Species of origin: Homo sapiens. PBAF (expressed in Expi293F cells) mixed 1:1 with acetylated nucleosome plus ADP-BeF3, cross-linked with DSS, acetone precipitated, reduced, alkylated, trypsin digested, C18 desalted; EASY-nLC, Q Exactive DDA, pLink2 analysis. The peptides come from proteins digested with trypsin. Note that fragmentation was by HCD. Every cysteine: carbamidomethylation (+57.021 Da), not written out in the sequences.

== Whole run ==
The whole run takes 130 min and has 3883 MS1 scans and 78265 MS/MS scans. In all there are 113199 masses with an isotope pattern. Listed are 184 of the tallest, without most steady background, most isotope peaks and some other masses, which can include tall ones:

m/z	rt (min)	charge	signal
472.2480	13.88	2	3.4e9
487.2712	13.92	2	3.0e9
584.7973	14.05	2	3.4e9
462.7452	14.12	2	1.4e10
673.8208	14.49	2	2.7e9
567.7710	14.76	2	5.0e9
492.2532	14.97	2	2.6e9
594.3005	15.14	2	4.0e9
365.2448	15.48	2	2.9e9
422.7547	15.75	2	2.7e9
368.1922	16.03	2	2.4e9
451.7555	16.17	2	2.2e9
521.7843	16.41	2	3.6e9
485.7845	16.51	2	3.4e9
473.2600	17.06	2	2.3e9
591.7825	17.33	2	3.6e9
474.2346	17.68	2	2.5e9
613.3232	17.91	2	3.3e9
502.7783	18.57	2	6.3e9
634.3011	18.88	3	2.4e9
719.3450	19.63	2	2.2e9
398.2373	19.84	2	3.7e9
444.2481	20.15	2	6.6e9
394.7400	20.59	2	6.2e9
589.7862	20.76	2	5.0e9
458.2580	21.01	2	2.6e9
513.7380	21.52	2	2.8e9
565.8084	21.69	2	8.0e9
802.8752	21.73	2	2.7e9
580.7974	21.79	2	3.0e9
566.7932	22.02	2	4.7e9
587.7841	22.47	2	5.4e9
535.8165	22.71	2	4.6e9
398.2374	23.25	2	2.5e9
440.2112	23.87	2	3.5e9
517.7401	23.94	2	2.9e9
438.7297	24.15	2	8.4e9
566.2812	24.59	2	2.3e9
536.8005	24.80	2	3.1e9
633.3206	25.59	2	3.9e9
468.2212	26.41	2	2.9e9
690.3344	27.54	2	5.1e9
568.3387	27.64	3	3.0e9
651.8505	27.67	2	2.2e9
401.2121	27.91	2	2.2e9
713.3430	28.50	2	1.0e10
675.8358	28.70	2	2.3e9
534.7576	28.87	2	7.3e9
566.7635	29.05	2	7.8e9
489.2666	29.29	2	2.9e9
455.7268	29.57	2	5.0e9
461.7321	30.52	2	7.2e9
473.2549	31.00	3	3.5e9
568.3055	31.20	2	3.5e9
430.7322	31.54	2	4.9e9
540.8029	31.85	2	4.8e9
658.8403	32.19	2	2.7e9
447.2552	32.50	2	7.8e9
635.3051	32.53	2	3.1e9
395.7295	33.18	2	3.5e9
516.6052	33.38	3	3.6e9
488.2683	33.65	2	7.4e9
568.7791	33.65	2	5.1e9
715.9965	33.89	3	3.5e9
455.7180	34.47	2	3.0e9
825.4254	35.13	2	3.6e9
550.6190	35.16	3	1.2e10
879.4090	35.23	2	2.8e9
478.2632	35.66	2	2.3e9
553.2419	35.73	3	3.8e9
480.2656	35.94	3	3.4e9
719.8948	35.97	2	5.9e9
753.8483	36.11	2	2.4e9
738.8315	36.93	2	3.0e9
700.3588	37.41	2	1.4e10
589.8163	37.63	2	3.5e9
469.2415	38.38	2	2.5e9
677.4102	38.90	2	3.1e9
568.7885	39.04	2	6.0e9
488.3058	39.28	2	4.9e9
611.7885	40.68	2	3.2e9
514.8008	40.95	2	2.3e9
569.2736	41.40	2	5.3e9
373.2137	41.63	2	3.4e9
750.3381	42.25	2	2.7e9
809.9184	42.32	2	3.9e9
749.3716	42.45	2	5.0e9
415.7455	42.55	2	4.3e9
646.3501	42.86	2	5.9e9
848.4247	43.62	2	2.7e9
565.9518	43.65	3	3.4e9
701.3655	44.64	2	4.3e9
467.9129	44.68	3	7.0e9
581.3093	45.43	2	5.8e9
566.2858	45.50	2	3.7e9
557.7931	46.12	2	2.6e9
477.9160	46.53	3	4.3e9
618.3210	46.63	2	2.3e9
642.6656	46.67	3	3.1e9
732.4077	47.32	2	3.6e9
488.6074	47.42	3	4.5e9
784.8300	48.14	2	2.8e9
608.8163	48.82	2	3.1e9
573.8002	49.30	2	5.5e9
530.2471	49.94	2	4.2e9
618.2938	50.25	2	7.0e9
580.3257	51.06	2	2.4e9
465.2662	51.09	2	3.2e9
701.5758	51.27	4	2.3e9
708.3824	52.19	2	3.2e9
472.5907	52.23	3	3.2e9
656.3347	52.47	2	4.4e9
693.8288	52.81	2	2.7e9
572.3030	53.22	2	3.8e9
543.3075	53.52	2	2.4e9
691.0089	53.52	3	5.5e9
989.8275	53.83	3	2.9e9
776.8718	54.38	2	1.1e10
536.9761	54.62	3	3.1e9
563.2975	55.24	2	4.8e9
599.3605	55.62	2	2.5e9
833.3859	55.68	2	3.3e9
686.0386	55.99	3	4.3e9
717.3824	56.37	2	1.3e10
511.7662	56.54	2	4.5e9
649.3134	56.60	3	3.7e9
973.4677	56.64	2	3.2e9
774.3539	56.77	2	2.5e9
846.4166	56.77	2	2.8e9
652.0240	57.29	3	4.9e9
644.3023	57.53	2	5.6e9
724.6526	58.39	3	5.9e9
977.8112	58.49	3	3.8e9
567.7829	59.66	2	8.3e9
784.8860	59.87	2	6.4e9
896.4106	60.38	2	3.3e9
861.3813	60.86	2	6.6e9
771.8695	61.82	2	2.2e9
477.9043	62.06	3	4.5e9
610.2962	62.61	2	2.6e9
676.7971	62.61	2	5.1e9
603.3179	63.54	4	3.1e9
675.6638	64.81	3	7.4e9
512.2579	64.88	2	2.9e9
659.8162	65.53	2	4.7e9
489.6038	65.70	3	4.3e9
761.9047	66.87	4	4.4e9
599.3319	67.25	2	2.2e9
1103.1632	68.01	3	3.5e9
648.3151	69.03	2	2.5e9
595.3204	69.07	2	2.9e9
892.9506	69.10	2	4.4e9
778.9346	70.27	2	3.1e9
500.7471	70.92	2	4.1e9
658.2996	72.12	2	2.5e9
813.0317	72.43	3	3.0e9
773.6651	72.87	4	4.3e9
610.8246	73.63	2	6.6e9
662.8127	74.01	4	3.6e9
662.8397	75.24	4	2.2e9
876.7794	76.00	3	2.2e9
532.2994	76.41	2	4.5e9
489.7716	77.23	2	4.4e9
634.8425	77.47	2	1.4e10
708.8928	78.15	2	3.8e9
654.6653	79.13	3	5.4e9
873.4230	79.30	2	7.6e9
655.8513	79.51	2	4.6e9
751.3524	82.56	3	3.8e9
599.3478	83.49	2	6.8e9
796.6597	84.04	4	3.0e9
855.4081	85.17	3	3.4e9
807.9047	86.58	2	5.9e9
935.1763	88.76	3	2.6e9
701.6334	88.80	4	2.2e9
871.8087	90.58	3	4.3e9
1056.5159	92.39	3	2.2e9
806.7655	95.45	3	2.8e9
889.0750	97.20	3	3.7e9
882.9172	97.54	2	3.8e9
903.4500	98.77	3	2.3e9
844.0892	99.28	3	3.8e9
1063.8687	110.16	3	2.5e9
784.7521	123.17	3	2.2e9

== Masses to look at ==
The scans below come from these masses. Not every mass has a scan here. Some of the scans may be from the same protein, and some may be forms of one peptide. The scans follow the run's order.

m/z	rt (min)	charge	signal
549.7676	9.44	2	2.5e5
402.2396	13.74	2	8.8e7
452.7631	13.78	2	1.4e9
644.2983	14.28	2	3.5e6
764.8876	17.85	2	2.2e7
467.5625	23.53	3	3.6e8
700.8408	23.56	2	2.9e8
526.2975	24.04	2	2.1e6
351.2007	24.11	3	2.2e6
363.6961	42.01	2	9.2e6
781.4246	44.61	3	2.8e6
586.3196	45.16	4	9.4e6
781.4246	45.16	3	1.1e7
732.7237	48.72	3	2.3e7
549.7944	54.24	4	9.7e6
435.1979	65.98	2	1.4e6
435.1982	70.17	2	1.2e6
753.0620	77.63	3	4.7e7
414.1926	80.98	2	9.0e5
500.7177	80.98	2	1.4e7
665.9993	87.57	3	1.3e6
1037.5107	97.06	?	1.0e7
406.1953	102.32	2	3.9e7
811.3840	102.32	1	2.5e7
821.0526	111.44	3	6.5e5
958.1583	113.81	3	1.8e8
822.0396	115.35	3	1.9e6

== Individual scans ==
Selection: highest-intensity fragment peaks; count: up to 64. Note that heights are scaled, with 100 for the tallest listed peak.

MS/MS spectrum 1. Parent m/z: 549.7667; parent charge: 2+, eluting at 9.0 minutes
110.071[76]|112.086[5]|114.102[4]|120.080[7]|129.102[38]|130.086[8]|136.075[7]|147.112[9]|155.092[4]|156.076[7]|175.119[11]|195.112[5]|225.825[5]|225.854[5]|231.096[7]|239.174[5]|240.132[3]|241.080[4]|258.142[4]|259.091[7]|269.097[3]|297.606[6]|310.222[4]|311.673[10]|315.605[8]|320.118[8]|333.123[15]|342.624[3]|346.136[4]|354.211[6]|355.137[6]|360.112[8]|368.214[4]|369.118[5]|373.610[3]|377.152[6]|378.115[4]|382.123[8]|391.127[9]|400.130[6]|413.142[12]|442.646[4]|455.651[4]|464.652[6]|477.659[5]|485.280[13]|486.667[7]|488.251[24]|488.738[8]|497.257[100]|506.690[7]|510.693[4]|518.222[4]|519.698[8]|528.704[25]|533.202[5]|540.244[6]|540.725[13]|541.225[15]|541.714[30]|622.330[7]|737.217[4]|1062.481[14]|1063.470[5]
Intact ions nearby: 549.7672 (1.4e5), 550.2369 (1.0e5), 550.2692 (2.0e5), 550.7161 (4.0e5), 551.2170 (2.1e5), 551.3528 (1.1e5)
Peptide call: unassigned

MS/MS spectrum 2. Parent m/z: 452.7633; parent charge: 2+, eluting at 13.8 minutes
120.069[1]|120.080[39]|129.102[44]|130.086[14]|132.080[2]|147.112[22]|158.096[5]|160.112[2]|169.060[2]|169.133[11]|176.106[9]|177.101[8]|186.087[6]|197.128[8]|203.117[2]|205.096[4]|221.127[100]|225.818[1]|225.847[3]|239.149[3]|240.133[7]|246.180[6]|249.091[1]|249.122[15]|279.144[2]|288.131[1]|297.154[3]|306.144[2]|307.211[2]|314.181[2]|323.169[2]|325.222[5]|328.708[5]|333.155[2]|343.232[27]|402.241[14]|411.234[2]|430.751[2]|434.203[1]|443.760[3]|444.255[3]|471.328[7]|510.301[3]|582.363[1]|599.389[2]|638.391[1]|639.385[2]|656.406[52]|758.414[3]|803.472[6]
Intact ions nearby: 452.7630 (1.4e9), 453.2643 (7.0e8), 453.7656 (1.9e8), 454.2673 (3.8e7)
Peptide call: TFGQKPVK, 0.99
Protein: SWI/SNF-related matrix-associated actin-dependent regulator of chromatin subfamily B member 1 (SMARCB1, Q12824)
Annotated peaks:
Imm-F 120.08
y1-H2O 129.10
y1-NH3 130.09
y1 147.11
int(PV-CO) 169.13
int(FG-CO) 177.10
int(GQ) 186.09
int(PV) 197.13
int(FG) 205.10
a2 221.13
y2 246.18
b2 249.12
b3-H2O 288.13
b3 306.14
int(GQK) 314.18
y3-H2O 325.22
y6²⁺ 328.71
int(FGQ) 333.16
y3 343.23
y7²⁺ 402.24
int(GQKP) 411.23
b4 434.20
prec-H2O²⁺ 443.76
prec-NH3²⁺ 444.26
y4 471.33
y5-NH3 582.36
y5 599.39
y6-NH3 639.39
y6 656.41
b7 758.41
y7 803.47

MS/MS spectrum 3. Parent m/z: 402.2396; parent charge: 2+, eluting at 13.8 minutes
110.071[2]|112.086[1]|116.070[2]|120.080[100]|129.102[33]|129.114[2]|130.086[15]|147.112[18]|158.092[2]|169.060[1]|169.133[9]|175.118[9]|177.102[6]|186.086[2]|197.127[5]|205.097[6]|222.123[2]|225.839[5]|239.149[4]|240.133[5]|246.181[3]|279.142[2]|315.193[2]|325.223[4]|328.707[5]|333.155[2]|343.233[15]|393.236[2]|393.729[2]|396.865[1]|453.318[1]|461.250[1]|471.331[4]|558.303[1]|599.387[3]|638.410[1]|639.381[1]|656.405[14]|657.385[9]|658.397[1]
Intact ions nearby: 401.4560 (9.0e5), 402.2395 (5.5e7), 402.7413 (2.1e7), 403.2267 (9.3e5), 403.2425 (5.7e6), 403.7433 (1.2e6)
Compared with scan 2, this peptide measures about 101.05 Da lighter. The peaks in common include scan 2's y1, y2, y3, y4, y5, y6 and y6²⁺. Moved by the same mass: scan 2's b3 to 205.10 (b2 here), b4 to 333.16 (b3 here).
Peptide call: FGQKPVK, 0.99
Protein: SWI/SNF-related matrix-associated actin-dependent regulator of chromatin subfamily B member 1 (SMARCB1, Q12824)
Annotated peaks:
Imm-F 120.08
y1-H2O 129.10
y1-NH3 130.09
y1 147.11
int(GQ-CO) 158.09
int(PV-CO) 169.13
a2 177.10
int(GQ) 186.09
int(PV) 197.13
b2 205.10
b4-H2O²⁺ 222.12
y2 246.18
y3-H2O 325.22
y6²⁺ 328.71
b3 333.16
y3 343.23
prec-H2O²⁺ 393.24
prec-NH3²⁺ 393.73
y4-H2O 453.32
b4 461.25
y4 471.33
b5 558.30
y5 599.39
y6-NH3 639.38
y6 656.41

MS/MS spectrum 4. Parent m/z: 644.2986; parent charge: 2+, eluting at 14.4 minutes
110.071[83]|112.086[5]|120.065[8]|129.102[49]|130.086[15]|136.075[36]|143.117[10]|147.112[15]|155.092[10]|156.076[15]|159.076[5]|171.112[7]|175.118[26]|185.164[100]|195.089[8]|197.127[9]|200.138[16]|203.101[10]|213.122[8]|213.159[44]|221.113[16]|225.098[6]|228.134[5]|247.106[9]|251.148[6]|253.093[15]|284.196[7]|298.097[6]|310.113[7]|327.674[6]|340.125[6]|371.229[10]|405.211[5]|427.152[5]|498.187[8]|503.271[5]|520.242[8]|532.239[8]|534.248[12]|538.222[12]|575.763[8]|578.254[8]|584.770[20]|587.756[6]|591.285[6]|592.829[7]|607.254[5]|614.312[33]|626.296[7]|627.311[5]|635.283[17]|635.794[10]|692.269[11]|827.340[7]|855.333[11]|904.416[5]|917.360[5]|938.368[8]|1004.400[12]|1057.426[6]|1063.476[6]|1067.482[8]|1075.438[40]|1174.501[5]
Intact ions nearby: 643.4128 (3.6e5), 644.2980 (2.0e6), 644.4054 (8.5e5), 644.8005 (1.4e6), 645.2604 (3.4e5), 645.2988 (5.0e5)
Peptide call: IVASSHDHGYTT, 0.99
Protein: Isoform B of SWI/SNF-related matrix-associated actin-dependent regulator of chromatin subfamily B member 1 (SMARCB1, Q12824-2)
Annotated peaks:
Imm-H 110.07
y1 120.07
Imm-Y 136.08
int(VA-CO) 143.12
int(AS) 159.08
int(VA) 171.11
a2 185.16
int(HG) 195.09
y2-H2O 203.10
b2 213.16
y2 221.11
int(SH) 225.10
int(HD) 253.09
b3 284.20
int(DHG) 310.11
int(SHD) 340.13
b4 371.23
int(SSHD) 427.15
b10²⁺ 534.25
y10²⁺ 538.22
b11-H2O²⁺ 575.76
y5 578.25
b11²⁺ 584.77
y11²⁺ 587.76
b9 904.42
y8 917.36
y9 1004.40
y10-H2O 1057.43
b10 1067.48
y10 1075.44
y11 1174.50

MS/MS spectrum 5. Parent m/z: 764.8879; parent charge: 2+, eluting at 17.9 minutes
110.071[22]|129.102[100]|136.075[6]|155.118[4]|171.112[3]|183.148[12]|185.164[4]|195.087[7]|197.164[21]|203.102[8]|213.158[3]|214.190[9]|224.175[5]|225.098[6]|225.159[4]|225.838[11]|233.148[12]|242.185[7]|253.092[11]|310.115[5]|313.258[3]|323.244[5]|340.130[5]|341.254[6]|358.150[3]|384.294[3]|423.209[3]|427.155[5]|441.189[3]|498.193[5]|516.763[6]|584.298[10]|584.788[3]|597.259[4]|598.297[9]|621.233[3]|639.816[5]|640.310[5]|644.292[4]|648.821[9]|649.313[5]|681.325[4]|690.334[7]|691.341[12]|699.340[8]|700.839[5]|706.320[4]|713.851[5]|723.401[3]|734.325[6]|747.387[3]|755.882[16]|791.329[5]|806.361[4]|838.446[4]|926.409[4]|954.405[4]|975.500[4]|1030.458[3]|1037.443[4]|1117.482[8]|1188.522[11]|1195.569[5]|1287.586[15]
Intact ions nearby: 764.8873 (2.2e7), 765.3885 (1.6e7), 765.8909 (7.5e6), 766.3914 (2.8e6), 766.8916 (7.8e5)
Peptide call: KIVASSHDHGYTTL, 0.99
Protein: Isoform B of SWI/SNF-related matrix-associated actin-dependent regulator of chromatin subfamily B member 1 (SMARCB1, Q12824-2)
Annotated peaks:
Imm-H 110.07
Imm-Y 136.08
int(VA) 171.11
int(IV-CO) 185.16
int(HG) 195.09
int(TT) 203.10
int(IV) 213.16
a2 214.19
b2-H2O 224.18
int(SH) 225.10
b2-NH3 225.16
y2 233.15
b2 242.19
int(HD) 253.09
int(DHG) 310.12
a3 313.26
b3-H2O 323.24
b3 341.25
int(HGY) 358.15
int(SSHD) 427.16
b10²⁺ 516.76
b11²⁺ 598.30
b12-H2O²⁺ 639.82
b12-NH3²⁺ 640.31
y12²⁺ 644.29
b12²⁺ 648.82
b13-H2O²⁺ 690.33
y6 691.34
b13²⁺ 699.34
y13²⁺ 700.84
b7 723.40
prec-H2O²⁺ 755.88
y7 806.36
b8 838.45
b9 975.50
y9 1030.46
y10 1117.48
y11 1188.52
b11 1195.57
y12 1287.59

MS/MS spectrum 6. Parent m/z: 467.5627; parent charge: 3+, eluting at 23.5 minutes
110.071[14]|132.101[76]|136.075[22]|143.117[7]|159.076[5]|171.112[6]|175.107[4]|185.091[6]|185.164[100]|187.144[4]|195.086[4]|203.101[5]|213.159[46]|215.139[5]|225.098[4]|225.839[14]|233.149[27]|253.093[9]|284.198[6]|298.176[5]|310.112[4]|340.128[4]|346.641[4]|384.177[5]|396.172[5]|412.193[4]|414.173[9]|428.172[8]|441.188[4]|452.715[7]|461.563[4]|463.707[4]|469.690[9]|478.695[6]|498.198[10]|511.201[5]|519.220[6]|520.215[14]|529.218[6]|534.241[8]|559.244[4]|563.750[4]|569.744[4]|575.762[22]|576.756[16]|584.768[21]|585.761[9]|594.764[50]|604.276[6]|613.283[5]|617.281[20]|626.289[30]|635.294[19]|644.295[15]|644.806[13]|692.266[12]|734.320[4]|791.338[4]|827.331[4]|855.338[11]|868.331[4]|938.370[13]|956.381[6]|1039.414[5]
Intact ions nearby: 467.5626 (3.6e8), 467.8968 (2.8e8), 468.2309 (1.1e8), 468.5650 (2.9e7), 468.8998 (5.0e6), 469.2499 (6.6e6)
Against scan 4, this peptide measures about 113.08 Da heavier. Recurring here: that scan's b2, b3, b10²⁺ and b11²⁺. Moved by the same mass, divided by the ion's charge: scan 4's y1 to 233.15 (y2 here), y10²⁺ to 594.76 (y11²⁺ here), y11²⁺ to 644.30 (y12²⁺ here).
Peptide call: IVASSHDHGYTTL, 0.99
Protein: Isoform B of SWI/SNF-related matrix-associated actin-dependent regulator of chromatin subfamily B member 1 (SMARCB1, Q12824-2)
Annotated peaks:
Imm-H 110.07
y1 132.10
Imm-Y 136.08
int(VA-CO) 143.12
int(AS) 159.08
int(VA) 171.11
int(TT-CO) 175.11
int(TT-H2O) 185.09
a2 185.16
int(HG) 195.09
int(TT) 203.10
b2 213.16
y2-H2O 215.14
int(SH) 225.10
y2 233.15
int(HD) 253.09
b3 284.20
int(DHG) 310.11
b9²⁺ 452.72
prec-H2O³⁺ 461.56
b10²⁺ 534.24
y10²⁺ 559.24
b11-H2O²⁺ 575.76
b11²⁺ 584.77
y11-H2O²⁺ 585.76
y11²⁺ 594.76
b12-H2O²⁺ 626.29
b12²⁺ 635.29
y12²⁺ 644.30

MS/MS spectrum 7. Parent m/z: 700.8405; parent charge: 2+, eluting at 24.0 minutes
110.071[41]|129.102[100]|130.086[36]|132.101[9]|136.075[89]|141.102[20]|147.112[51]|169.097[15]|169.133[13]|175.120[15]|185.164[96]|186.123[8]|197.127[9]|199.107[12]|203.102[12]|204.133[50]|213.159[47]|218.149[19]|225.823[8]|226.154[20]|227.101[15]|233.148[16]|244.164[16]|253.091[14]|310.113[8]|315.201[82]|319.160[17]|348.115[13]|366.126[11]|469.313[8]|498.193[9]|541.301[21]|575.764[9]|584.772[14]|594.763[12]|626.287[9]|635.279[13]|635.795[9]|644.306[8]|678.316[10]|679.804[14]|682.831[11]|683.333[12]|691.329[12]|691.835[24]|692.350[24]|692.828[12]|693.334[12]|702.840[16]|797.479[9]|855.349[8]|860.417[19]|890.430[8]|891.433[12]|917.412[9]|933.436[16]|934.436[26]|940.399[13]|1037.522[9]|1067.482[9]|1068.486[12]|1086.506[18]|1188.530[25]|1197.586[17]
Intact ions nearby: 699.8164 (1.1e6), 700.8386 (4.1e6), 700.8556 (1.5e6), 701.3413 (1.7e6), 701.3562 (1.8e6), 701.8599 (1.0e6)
The same neutral mass as scan 6, at another charge. Recurring here: scan 6's b2, b11²⁺, y1, y2, y11²⁺ and y12²⁺.
Peptide call: IVASSHDHGYTTL, 0.98
Protein: Isoform B of SWI/SNF-related matrix-associated actin-dependent regulator of chromatin subfamily B member 1 (SMARCB1, Q12824-2)
Annotated peaks:
Imm-H 110.07
y1 132.10
Imm-Y 136.08
a2 185.16
b2 213.16
y2 233.15
int(DHG) 310.11
b11-H2O²⁺ 575.76
b11²⁺ 584.77
y11²⁺ 594.76
b12-H2O²⁺ 626.29
y12²⁺ 644.31
y6 691.33
prec-H2O²⁺ 691.84
b10 1067.48
y11 1188.53

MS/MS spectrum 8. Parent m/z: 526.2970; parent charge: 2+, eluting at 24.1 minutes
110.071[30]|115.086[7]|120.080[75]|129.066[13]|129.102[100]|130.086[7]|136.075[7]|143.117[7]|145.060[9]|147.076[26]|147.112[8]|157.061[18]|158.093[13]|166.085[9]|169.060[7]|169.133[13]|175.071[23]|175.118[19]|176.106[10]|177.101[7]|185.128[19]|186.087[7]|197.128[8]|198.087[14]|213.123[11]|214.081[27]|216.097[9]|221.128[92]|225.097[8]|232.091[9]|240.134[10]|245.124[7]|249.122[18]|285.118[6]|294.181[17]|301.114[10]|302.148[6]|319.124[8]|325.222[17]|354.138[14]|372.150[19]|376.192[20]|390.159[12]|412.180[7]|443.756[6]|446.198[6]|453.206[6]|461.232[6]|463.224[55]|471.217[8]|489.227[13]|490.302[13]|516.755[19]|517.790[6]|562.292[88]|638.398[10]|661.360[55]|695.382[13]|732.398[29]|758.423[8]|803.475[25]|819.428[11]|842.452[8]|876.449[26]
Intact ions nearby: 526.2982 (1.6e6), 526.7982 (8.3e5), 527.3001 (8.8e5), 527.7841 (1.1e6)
Compared with scan 2, the neutral mass is about 147.07 Da heavier. Shared peaks include that scan's b2 and b7. Moved by the same mass: that scan's y1 to 294.18 (y2 here), y3 to 490.30 (y4 here), y6 to 803.48 (y7 here).
Peptide call: TFGQKPVKF, 0.90
Protein: SWI/SNF-related matrix-associated actin-dependent regulator of chromatin subfamily B member 1 (SMARCB1, Q12824)
Annotated peaks:
Imm-F 120.08
y1 166.09
a2 221.13
b2 249.12
y2 294.18
int(KPV) 325.22
b8²⁺ 443.76
y4 490.30
prec-NH3²⁺ 517.79
b5 562.29
b7 758.42
y7 803.48

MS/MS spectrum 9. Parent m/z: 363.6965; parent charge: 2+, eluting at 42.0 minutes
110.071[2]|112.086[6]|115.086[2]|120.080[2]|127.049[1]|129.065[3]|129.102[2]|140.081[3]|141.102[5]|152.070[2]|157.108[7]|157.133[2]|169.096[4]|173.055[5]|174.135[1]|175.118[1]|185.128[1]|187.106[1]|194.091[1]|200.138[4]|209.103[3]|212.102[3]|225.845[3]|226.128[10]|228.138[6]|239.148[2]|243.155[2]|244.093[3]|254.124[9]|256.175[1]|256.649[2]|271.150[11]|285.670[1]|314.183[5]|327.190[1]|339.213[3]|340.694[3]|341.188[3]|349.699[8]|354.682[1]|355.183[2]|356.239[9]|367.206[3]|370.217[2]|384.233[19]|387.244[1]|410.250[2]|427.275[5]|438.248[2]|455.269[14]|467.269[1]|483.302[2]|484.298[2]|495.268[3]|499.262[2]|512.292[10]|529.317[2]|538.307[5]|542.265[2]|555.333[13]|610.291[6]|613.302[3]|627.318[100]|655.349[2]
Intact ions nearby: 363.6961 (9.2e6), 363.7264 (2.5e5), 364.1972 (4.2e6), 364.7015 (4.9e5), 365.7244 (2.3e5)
Peptide call: none found

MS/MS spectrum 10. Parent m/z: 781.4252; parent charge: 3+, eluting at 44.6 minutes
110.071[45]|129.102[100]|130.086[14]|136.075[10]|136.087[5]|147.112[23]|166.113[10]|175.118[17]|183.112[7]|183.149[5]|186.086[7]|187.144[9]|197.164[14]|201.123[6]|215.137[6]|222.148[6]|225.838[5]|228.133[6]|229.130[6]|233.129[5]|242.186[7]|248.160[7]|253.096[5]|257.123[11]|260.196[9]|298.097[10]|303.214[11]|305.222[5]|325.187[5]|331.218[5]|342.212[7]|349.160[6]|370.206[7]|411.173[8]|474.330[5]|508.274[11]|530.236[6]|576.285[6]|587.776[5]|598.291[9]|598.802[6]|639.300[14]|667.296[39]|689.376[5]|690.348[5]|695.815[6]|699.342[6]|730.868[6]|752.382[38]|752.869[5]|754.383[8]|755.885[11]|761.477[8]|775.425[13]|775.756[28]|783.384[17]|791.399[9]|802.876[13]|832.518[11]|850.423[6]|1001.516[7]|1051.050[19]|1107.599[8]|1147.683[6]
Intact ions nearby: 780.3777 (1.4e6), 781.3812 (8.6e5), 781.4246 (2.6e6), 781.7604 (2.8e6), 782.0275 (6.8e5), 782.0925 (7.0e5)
Relative to scan 5, this peptide measures about 813.49 Da heavier. The peaks in common include scan 5's b2, b11²⁺ and b13²⁺. Shifted by that mass, divided by the ion's charge: that scan's y12²⁺ to 1051.05 (y20²⁺ here), y13²⁺ to 1107.60 (y21²⁺ here).
Peptide call: KIVASSHDHGYTTLATSVTLLK, 0.99
Protein: a variant or close relative of SWI/SNF-related matrix-associated actin-dependent regulator of chromatin subfamily B member 1 (SMARCB1, Q12824)
Annotated peaks:
Imm-H 110.07
y1-H2O 129.10
y1-NH3 130.09
Imm-Y 136.08
y1 147.11
y3²⁺ 187.14
b2 242.19
y2 260.20
y4 474.33
b11²⁺ 598.29
b13-H2O²⁺ 690.35
b13²⁺ 699.34
b14²⁺ 755.89
y7 761.48
prec-H2O³⁺ 775.43
prec-NH3³⁺ 775.76
b15²⁺ 791.40
y8 832.52
y19²⁺ 1001.52
y20²⁺ 1051.05
y21²⁺ 1107.60
y11 1147.68

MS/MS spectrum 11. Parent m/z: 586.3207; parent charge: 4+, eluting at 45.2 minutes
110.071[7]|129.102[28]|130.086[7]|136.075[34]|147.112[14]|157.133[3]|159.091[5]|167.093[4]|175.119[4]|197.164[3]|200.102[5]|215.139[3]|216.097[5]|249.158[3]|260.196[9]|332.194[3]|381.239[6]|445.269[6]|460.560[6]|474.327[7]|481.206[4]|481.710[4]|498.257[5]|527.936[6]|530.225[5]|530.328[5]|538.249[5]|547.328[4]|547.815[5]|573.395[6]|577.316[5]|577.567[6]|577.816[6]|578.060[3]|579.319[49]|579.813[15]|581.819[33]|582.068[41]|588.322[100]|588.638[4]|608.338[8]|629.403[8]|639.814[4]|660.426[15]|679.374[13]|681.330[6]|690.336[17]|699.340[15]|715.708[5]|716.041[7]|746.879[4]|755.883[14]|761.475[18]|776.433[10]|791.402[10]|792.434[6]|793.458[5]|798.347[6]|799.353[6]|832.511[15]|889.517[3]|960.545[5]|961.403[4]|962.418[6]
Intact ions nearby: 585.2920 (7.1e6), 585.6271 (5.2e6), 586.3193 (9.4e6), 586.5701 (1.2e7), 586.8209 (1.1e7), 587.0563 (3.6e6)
The same neutral mass as scan 10, at another charge. The peaks in common include scan 10's b13²⁺, b14²⁺, b15²⁺, y1, y2, y4, y7 and y8.
Peptide call: KIVASSHDHGYTTLATSVTLLK, 0.90
Protein: a variant or close relative of SWI/SNF-related matrix-associated actin-dependent regulator of chromatin subfamily B member 1 (SMARCB1, Q12824)
Annotated peaks:
Imm-H 110.07
y1-H2O 129.10
y1-NH3 130.09
Imm-Y 136.08
y1 147.11
int(TL) 215.14
y2 260.20
y7²⁺ 381.24
y4 474.33
b15³⁺ 527.94
y5 573.40
prec-H2O⁴⁺ 581.82
prec-NH3⁴⁺ 582.07
b12-H2O²⁺ 639.81
y6 660.43
b13-H2O²⁺ 690.34
b13²⁺ 699.34
b14-H2O²⁺ 746.88
b14²⁺ 755.88
y7 761.48
b15²⁺ 791.40
y8 832.51

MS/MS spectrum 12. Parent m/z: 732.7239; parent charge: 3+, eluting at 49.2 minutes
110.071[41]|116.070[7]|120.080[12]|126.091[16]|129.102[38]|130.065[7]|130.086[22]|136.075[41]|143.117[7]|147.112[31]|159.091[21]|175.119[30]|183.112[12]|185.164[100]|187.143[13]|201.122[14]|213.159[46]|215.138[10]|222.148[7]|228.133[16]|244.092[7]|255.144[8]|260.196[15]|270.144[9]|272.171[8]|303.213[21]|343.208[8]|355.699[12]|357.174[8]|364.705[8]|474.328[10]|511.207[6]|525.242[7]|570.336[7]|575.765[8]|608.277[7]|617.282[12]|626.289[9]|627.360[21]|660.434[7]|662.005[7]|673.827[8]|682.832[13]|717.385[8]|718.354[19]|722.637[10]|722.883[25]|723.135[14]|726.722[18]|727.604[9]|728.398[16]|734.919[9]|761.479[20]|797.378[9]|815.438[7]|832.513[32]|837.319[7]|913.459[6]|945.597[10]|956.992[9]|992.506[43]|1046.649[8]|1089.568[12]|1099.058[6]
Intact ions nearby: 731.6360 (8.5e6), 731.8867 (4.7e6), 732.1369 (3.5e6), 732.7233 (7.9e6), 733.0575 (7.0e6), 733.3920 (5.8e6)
Peptide call: IVASSHD(-h2o)HGYTTLATSVTLLK, 0.40; else IVASS(-h2o)HDHGYTTLATSVTLLK, 0.30; else IVAS(-h2o)SHDHGYTTLATSVTLLK, 0.15; else another sequence or form, 0.15
Protein: a variant or close relative of SWI/SNF-related matrix-associated actin-dependent regulator of chromatin subfamily B member 1 (SMARCB1, Q12824)
Annotated peaks (first sequence):
Imm-H 110.07
y1-H2O 129.10
y1-NH3 130.09
Imm-Y 136.08
y1 147.11
int(VT-H2O) 183.11
a2 185.16
y3²⁺ 187.14
int(VT) 201.12
b2 213.16
int(TL) 215.14
y2 260.20
y4 474.33
b10²⁺ 525.24
b11²⁺ 575.77
b12-H2O²⁺ 617.28
b12²⁺ 626.29
y6 660.43
y19³⁺ 662.01
b13-H2O²⁺ 673.83
b13²⁺ 682.83
b14²⁺ 718.35
prec-H2O³⁺ 726.72
y7 761.48
y8 832.51
y9 945.60
y18²⁺ 956.99
y19²⁺ 992.51
y10 1046.65

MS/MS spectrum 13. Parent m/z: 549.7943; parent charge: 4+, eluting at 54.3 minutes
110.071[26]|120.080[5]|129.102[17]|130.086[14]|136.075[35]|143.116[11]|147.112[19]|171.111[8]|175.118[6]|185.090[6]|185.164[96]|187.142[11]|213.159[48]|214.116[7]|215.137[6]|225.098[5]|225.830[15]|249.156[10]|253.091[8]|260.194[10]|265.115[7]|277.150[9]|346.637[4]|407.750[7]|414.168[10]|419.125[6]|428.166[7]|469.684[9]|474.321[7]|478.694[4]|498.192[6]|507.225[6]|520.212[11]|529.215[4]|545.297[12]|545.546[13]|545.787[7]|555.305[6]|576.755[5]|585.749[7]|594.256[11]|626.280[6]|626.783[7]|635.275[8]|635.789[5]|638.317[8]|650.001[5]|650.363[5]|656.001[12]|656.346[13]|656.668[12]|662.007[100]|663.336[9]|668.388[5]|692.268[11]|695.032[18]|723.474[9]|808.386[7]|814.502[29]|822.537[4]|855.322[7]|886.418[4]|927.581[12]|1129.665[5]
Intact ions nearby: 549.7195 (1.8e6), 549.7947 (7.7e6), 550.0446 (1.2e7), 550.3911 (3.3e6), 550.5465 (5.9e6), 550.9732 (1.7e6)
Peptide call: IVASSHDHGYTTLAT(-h2o)SVTLLK, 0.15; else IVASSHDHGYTTLATS(-h2o)VTLLK, 0.15; else another sequence or form, 0.70
Protein: a variant or close relative of SWI/SNF-related matrix-associated actin-dependent regulator of chromatin subfamily B member 1 (SMARCB1, Q12824), if the peptide is right
Annotated peaks (first sequence):
Imm-H 110.07
y1-H2O 129.10
y1-NH3 130.09
Imm-Y 136.08
int(VA-CO) 143.12
y1 147.11
int(VA) 171.11
a2 185.16
y3²⁺ 187.14
b2 213.16
int(TL) 215.14
int(SH) 225.10
int(HD) 253.09
y2 260.19
int(YT) 265.12
y8²⁺ 407.75
y4 474.32
prec-H2O⁴⁺ 545.30
prec-NH3⁴⁺ 545.55
b12-H2O²⁺ 626.28
b12-H2O²⁺+i 626.78
y18³⁺ 638.32
y19³⁺ 662.01
y20³⁺ 695.03
y8 814.50
b9-H2O 886.42
y9 927.58
y11 1129.67

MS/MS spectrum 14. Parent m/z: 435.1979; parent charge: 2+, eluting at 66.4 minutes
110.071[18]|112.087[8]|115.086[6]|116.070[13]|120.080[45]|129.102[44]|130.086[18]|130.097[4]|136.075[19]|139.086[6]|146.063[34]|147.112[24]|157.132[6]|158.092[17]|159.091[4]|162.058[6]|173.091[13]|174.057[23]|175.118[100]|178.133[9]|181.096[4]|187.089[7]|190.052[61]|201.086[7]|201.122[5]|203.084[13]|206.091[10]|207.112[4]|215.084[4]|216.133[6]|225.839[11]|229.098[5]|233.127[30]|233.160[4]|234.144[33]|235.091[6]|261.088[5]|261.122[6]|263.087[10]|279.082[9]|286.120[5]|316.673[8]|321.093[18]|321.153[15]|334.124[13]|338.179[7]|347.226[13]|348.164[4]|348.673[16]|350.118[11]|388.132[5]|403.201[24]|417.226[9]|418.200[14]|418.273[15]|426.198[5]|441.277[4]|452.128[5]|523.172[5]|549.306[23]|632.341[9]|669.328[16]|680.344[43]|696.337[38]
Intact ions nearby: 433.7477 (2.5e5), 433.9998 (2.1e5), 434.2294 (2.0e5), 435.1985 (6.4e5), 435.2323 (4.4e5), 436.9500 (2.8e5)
Peptide call: (ac)-M(ox)MMALSK, 0.65; else (ac)-MM(ox)MALSK, 0.30
Protein: SWI/SNF-related matrix-associated actin-dependent regulator of chromatin subfamily B member 1 (SMARCB1, Q12824)
Annotated peaks (first sequence):
y1-H2O 129.10
y1-NH3 130.09
y1 147.11
a1 162.06
b1 190.05
y4-NH3²⁺ 201.12
y2-H2O 216.13
y2 234.14
b2 321.09
int(MMA) 334.12
y3 347.23
b3-CH4SO 388.13
prec-CH4SO²⁺ 403.20
prec-H2O²⁺ 426.20
b3 452.13
b4 523.17
y5 549.31
y6 680.34

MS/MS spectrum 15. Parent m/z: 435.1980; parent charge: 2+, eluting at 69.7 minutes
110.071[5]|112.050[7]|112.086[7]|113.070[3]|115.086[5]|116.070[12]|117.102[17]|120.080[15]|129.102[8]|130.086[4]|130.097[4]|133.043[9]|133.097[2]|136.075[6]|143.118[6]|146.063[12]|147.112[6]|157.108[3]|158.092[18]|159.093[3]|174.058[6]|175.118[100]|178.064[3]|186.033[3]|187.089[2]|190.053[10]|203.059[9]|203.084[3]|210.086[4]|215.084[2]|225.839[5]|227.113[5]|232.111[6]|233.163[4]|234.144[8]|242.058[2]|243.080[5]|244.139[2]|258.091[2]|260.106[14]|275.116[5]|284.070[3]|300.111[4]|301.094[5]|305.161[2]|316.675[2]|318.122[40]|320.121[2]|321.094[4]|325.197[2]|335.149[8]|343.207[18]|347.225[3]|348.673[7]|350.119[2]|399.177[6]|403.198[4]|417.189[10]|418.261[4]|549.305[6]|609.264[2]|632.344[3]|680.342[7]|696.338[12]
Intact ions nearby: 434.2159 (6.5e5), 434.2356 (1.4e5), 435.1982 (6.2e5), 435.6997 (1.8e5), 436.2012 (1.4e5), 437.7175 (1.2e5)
Peptide call: (ac)-MM(ox)MALSK, 0.70; else (ac)-M(ox)MMALSK, 0.20
Protein: SWI/SNF-related matrix-associated actin-dependent regulator of chromatin subfamily B member 1 (SMARCB1, Q12824)
Annotated peaks (first sequence):
y1-H2O 129.10
y1-NH3 130.09
a1 146.06
y1 147.11
b1 174.06
y2 234.14
y6-CH4SO²⁺ 316.68
b2 321.09
y3 347.23
y6²⁺ 348.67
prec-CH4SO²⁺ 403.20
y4 418.26
y5 549.31
y6-CH4SO 632.34
y6 696.34

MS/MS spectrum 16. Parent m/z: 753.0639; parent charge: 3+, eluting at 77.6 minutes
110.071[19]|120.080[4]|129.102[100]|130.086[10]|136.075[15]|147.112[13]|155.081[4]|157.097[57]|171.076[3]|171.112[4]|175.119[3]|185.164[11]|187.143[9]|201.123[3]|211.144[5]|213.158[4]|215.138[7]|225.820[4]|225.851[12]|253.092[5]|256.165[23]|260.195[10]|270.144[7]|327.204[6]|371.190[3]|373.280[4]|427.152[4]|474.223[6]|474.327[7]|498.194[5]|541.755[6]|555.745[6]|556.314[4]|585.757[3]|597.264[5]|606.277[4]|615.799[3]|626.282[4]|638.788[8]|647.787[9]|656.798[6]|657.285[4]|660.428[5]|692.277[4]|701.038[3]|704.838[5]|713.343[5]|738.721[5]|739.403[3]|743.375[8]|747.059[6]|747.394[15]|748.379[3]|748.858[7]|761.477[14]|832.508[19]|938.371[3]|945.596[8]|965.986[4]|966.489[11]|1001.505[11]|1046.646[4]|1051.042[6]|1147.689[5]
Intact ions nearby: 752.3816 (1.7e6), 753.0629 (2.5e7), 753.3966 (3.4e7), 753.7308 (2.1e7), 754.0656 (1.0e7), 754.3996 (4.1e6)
Relative to scan 11, this peptide measures about 85.08 Da lighter. The peaks in common include that scan's y1, y2, y4, y6, y7 and y8. Shifted by that mass, divided by the ion's charge: that scan's b13²⁺ to 656.80 (b12²⁺ here), b14²⁺ to 713.34 (b13²⁺ here), b15²⁺ to 748.86 (b14²⁺ here).
Peptide call: (carb)-IVASSHDHGYTTLATSVTLLK, 0.90
Protein: a variant or close relative of SWI/SNF-related matrix-associated actin-dependent regulator of chromatin subfamily B member 1 (SMARCB1, Q12824)
Annotated peaks:
Imm-H 110.07
a1 129.10
y1-NH3 130.09
Imm-Y 136.08
y1 147.11
b1 157.10
int(VA) 171.11
y3²⁺ 187.14
int(VT) 201.12
int(TL) 215.14
int(HD) 253.09
b2 256.17
y2 260.20
b3 327.20
y3 373.28
b9²⁺ 474.22
y4 474.33
b10²⁺ 555.75
b11-H2O²⁺ 597.26
b11²⁺ 606.28
b12-H2O²⁺ 647.79
b12²⁺ 656.80
y6 660.43
y20³⁺ 701.04
b13²⁺ 713.34
prec-H2O³⁺ 747.06
prec-NH3³⁺ 747.39
b14²⁺ 748.86
y7 761.48
y8 832.51
y9 945.60
y18²⁺ 965.99
y19²⁺ 1001.51
y10 1046.65
y20²⁺ 1051.04
y11 1147.69

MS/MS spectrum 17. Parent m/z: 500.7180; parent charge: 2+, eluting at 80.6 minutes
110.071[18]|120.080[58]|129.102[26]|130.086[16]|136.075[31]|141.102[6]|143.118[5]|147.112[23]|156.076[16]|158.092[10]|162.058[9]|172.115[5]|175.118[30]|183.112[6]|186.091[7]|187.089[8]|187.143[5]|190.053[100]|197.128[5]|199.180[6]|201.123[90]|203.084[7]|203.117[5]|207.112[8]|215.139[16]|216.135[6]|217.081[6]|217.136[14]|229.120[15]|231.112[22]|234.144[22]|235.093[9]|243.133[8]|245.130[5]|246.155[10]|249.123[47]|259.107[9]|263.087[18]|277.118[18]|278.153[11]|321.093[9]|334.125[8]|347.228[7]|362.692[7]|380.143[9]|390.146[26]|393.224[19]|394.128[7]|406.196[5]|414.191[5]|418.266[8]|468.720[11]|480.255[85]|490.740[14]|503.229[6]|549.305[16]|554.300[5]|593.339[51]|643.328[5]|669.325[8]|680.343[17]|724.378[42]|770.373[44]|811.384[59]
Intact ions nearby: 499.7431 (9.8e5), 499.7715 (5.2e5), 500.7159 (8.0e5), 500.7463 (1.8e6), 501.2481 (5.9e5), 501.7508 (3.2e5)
Peptide call: (ac)-M(ox)MMMALSK, 0.98
Protein: SWI/SNF-related matrix-associated actin-dependent regulator of chromatin subfamily B member 1 (SMARCB1, Q12824)
Annotated peaks:
y1-H2O 129.10
y1-NH3 130.09
y1 147.11
a1 162.06
b1 190.05
y4-NH3²⁺ 201.12
y2-H2O 216.14
y2 234.14
b2 321.09
int(MMA) 334.13
y3 347.23
int(MMM) 394.13
y7²⁺ 406.20
y4 418.27
prec-CH4SO²⁺ 468.72
y5 549.31
y6 680.34
y7 811.38
Apparently also in the isolation window: EFMLSFAR, 2+, precursor 500.75. Ions: y1 175.12, y2 246.16, b2 277.12, y3 393.22, y4 480.26, y5 593.34, y6 724.38

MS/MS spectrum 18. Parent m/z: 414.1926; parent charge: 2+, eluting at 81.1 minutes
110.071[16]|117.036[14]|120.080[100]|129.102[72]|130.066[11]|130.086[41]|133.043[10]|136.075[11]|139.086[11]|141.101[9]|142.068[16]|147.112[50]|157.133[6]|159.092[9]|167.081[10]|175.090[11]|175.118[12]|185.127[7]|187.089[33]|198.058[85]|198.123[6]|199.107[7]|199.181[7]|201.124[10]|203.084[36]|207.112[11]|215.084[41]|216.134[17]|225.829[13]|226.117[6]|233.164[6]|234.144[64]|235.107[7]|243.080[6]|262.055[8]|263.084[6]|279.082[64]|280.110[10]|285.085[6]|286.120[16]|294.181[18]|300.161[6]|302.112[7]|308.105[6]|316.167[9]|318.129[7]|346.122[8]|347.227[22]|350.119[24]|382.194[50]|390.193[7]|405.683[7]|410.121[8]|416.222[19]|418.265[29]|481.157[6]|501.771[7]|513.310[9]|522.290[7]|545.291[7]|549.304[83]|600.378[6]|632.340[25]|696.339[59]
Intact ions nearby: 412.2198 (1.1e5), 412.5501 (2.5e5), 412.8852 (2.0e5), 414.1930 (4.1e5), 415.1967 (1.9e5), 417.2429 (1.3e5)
Compared with scan 17, this peptide measures about 173.05 Da lighter. Shared peaks include scan 17's y1, y2, y3, y4 and y5.
Peptide call: MM(ox)MALSK, 0.95
Protein: SWI/SNF-related matrix-associated actin-dependent regulator of chromatin subfamily B member 1 (SMARCB1, Q12824)
Annotated peaks:
y1-H2O 129.10
y1-NH3 130.09
y1 147.11
y4-NH3²⁺ 201.12
b2-CH4SO 215.08
y2-H2O 216.13
y2 234.14
b2 279.08
int(MAL) 316.17
b3-CH4SO 346.12
y3 347.23
int(M(ox)MA) 350.12
prec-CH4SO²⁺ 382.19
prec-NH3²⁺ 405.68
b3 410.12
y4 418.27
b4 481.16
y5 549.30
y6-CH4SO 632.34
y6 696.34

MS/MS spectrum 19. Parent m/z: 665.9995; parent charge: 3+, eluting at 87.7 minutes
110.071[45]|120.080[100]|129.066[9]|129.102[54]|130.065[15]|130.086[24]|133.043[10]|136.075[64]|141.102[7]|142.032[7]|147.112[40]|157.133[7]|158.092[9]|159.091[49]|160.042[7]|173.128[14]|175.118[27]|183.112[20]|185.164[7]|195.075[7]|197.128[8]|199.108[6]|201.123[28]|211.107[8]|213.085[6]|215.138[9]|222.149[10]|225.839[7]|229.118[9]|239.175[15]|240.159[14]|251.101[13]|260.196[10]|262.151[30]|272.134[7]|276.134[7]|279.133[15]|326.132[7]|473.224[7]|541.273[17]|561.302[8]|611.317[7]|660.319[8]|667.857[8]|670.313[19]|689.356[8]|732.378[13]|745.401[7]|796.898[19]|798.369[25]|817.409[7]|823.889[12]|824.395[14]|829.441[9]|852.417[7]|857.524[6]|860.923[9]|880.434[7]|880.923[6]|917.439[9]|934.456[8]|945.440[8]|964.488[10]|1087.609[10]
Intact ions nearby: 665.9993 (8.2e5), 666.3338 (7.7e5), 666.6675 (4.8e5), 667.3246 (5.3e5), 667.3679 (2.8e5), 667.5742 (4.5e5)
Peptide call: QFQEELEKFQQAIDSR, 0.90
Protein: Caspase-14 (CASP14, P31944), a common contaminant
Annotated peaks:
Imm-F 120.08
y1-NH3 158.09
y1 175.12
y2 262.15
b2 276.13
y5 561.30
y10²⁺ 611.32
prec-NH3³⁺ 660.32
y11²⁺ 667.86
y6 689.36
y12²⁺ 732.38
y13²⁺ 796.90
y7 817.41
y14-NH3²⁺ 852.42
y14²⁺ 860.92
y15²⁺ 934.46
y8 964.49

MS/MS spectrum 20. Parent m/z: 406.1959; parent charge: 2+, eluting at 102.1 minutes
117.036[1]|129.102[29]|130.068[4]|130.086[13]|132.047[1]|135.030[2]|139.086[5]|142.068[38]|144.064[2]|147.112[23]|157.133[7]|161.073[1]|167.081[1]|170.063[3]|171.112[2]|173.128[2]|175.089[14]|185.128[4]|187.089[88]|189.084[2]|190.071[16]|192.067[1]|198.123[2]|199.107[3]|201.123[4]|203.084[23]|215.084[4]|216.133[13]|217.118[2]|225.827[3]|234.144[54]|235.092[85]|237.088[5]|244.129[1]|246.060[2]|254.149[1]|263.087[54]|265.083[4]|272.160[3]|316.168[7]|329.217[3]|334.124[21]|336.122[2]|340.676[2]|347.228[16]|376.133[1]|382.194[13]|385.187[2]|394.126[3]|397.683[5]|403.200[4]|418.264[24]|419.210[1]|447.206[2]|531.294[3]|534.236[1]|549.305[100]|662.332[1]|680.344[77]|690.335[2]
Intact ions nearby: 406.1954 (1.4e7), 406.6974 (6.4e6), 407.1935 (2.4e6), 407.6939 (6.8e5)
Against scan 18, this peptide measures about 15.99 Da lighter. The peaks in common include that scan's y1, y2, y3, y4 and y5. Shifted by that mass: that scan's b2 to 263.09, b3 to 394.13, y6 to 680.34.
Peptide call: MMMALSK, 0.99
Protein: SWI/SNF-related matrix-associated actin-dependent regulator of chromatin subfamily B member 1 (SMARCB1, Q12824)
Annotated peaks:
y1-H2O 129.10
y1-NH3 130.09
y1 147.11
int(AL-CO) 157.13
int(MA-CO) 175.09
int(AL) 185.13
y4-NH3²⁺ 201.12
int(MA) 203.08
y2-H2O 216.13
y2-NH3 217.12
y2 234.14
a2 235.09
int(ALS-H2O) 254.15
b2 263.09
int(ALS) 272.16
int(MAL) 316.17
y3-H2O 329.22
int(MMA) 334.12
y6²⁺ 340.68
y3 347.23
b3 394.13
prec-NH3²⁺ 397.68
int(MALS) 403.20
y4 418.26
int(MMAL) 447.21
y5-H2O 531.29
y5 549.31
y6-H2O 662.33
y6 680.34

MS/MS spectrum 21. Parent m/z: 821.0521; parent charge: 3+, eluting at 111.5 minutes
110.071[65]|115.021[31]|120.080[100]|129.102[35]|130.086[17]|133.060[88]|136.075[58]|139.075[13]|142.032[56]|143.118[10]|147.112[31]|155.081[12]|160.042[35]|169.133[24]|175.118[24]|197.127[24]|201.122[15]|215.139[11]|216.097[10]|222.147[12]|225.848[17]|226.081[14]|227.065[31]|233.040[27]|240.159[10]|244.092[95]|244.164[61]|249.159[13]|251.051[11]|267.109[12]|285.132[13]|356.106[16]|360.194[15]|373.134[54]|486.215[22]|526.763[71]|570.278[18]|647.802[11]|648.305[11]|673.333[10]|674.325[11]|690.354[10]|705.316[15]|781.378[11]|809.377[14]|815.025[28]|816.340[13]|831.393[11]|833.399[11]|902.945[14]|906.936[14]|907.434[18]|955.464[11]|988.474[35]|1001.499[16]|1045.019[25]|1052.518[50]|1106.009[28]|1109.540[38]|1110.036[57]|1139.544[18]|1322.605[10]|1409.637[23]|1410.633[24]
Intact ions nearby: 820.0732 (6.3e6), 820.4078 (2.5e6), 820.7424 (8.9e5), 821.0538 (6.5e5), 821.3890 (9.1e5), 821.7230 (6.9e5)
Peptide call: DQELYFFHELSPGSCFFLPK, 0.99
Protein: Threonine--tRNA ligase 1, cytoplasmic (TARS1, P26639)
Annotated peaks:
Imm-H 110.07
Imm-F 120.08
y1-H2O 129.10
y1-NH3 130.09
Imm-Y 136.08
y1 147.11
int(PG) 155.08
int(LS) 201.12
a2 216.10
b2-H2O 226.08
b2-NH3 227.07
b2 244.09
y2 244.16
int(HE) 267.11
int(FH) 285.13
b3-NH3 356.11
b3 373.13
b4 486.22
y9²⁺ 526.76
y10²⁺ 570.28
b11²⁺ 705.32
y14²⁺ 833.40
y15²⁺ 906.94
y15²⁺+i 907.43
y8 955.46
y16²⁺ 988.47
y17²⁺ 1045.02
y9 1052.52
y18²⁺ 1109.54
y18²⁺+i 1110.04
y10 1139.54
b10 1322.61
b11 1409.64
b11+i 1410.63

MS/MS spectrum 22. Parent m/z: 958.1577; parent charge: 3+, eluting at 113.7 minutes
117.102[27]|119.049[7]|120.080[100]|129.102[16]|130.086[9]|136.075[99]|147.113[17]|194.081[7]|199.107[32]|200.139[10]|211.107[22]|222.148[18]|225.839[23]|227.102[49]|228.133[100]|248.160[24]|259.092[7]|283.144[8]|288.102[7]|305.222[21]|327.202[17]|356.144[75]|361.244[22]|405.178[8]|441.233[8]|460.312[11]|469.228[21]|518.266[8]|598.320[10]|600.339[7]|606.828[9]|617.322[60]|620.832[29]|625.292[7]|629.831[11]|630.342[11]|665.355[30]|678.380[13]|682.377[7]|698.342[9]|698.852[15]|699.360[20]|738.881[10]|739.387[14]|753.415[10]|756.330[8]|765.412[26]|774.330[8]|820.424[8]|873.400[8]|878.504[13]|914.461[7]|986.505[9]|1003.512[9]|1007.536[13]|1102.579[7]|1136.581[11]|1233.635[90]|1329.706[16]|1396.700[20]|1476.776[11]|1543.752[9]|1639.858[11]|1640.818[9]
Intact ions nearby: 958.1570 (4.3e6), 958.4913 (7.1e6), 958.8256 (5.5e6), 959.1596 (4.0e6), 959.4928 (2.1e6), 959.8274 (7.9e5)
Peptide call: unassigned

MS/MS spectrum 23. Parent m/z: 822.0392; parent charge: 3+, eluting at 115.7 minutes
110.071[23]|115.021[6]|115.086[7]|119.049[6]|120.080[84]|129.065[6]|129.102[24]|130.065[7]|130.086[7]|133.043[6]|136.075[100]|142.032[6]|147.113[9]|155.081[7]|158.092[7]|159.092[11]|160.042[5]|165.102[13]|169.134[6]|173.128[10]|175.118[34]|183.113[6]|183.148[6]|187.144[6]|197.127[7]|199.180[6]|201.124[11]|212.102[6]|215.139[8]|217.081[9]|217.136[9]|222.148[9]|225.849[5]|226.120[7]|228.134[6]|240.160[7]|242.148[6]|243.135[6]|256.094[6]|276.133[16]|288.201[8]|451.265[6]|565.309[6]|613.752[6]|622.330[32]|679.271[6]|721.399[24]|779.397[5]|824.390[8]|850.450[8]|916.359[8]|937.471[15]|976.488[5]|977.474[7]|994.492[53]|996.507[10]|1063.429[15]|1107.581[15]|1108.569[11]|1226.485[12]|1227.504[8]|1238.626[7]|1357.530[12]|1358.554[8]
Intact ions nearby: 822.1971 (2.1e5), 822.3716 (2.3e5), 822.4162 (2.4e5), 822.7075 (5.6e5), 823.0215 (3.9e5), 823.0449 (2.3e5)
Peptide call: FQLEDD(-h2o)GEFYMIGSEVGNYLR, 0.30; else FQLED(-h2o)DGEFYMIGSEVGNYLR, 0.30; else FQLEDDGE(-h2o)FYMIGSEVGNYLR, 0.15; else FQLE(-h2o)DDGEFYMIGSEVGNYLR, 0.15
Protein: SWI/SNF-related matrix-associated actin-dependent regulator of chromatin subfamily B member 1 (SMARCB1, Q12824)
Annotated peaks (first sequence):
Imm-F 120.08
Imm-Y 136.08
y1-NH3 158.09
y1 175.12
int(LE-CO) 215.14
int(SE) 217.08
int(QL) 242.15
int(LE) 243.14
b2 276.13
y2 288.20
y3 451.27
y4 565.31
y5 622.33
y6 721.40
y7 850.45
b8 916.36
y8 937.47
y9-H2O 976.49
y9-NH3 977.47
y9 994.49
b9 1063.43
y10 1107.58
b10 1226.49
y11 1238.63
b11 1357.53

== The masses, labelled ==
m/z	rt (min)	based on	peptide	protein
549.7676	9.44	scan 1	not assigned	-
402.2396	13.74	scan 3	FGQKPVK	SMARCB1
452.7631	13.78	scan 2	TFGQKPVK	SMARCB1
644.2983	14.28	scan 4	IVASSHDHGYTT	SMARCB1
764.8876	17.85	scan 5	KIVASSHDHGYTTL	SMARCB1
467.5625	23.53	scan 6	IVASSHDHGYTTL	SMARCB1
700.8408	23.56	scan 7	IVASSHDHGYTTL	SMARCB1
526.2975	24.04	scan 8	TFGQKPVKF	SMARCB1
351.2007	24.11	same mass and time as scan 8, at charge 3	TFGQKPVKF	SMARCB1
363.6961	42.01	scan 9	not assigned	-
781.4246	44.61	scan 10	KIVASSHDHGYTTLATSVTLLK	a variant or close relative of SMARCB1
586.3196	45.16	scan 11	KIVASSHDHGYTTLATSVTLLK	a variant or close relative of SMARCB1
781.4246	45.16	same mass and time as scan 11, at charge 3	KIVASSHDHGYTTLATSVTLLK	a variant or close relative of SMARCB1
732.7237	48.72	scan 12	IVASSHD(-h2o)HGYTTLATSVTLLK (site uncertain)	a variant or close relative of SMARCB1
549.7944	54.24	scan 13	IVASSHDHGYTTLAT(-h2o)SVTLLK (only a guess)	a variant or close relative of SMARCB1, if the peptide is right
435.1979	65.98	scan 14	(ac)-M(ox)MMALSK (site uncertain)	SMARCB1
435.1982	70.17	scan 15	(ac)-MM(ox)MALSK (site uncertain)	SMARCB1
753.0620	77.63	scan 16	(carb)-IVASSHDHGYTTLATSVTLLK	a variant or close relative of SMARCB1
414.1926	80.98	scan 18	MM(ox)MALSK	SMARCB1
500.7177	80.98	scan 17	(ac)-M(ox)MMMALSK	SMARCB1
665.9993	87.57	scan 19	QFQEELEKFQQAIDSR	CASP14, a contaminant
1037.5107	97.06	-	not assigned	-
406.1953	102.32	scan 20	MMMALSK	SMARCB1
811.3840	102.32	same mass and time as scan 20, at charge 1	MMMALSK	SMARCB1
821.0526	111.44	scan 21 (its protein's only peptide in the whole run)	DQELYFFHELSPGSCFFLPK	TARS1 (rests on one peptide)
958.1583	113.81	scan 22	not assigned	-
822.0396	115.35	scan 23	FQLEDD(-h2o)GEFYMIGSEVGNYLR (site uncertain)	SMARCB1

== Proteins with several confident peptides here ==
- Scans 2, 3, 8, 10, 11, 12, 14, 15, 16, 17, 18, 20 and 23: 8 peptides of SWI/SNF-related matrix-associated actin-dependent regulator of chromatin subfamily B member 1 (SMARCB1, Q12824) or of its close relatives. Scan 13 may belong here too.
- Scans 4, 5, 6 and 7: 3 peptides of Isoform B of SWI/SNF-related matrix-associated actin-dependent regulator of chromatin subfamily B member 1 (SMARCB1, Q12824-2). These scans cover residues 62-75 of its 376 residues.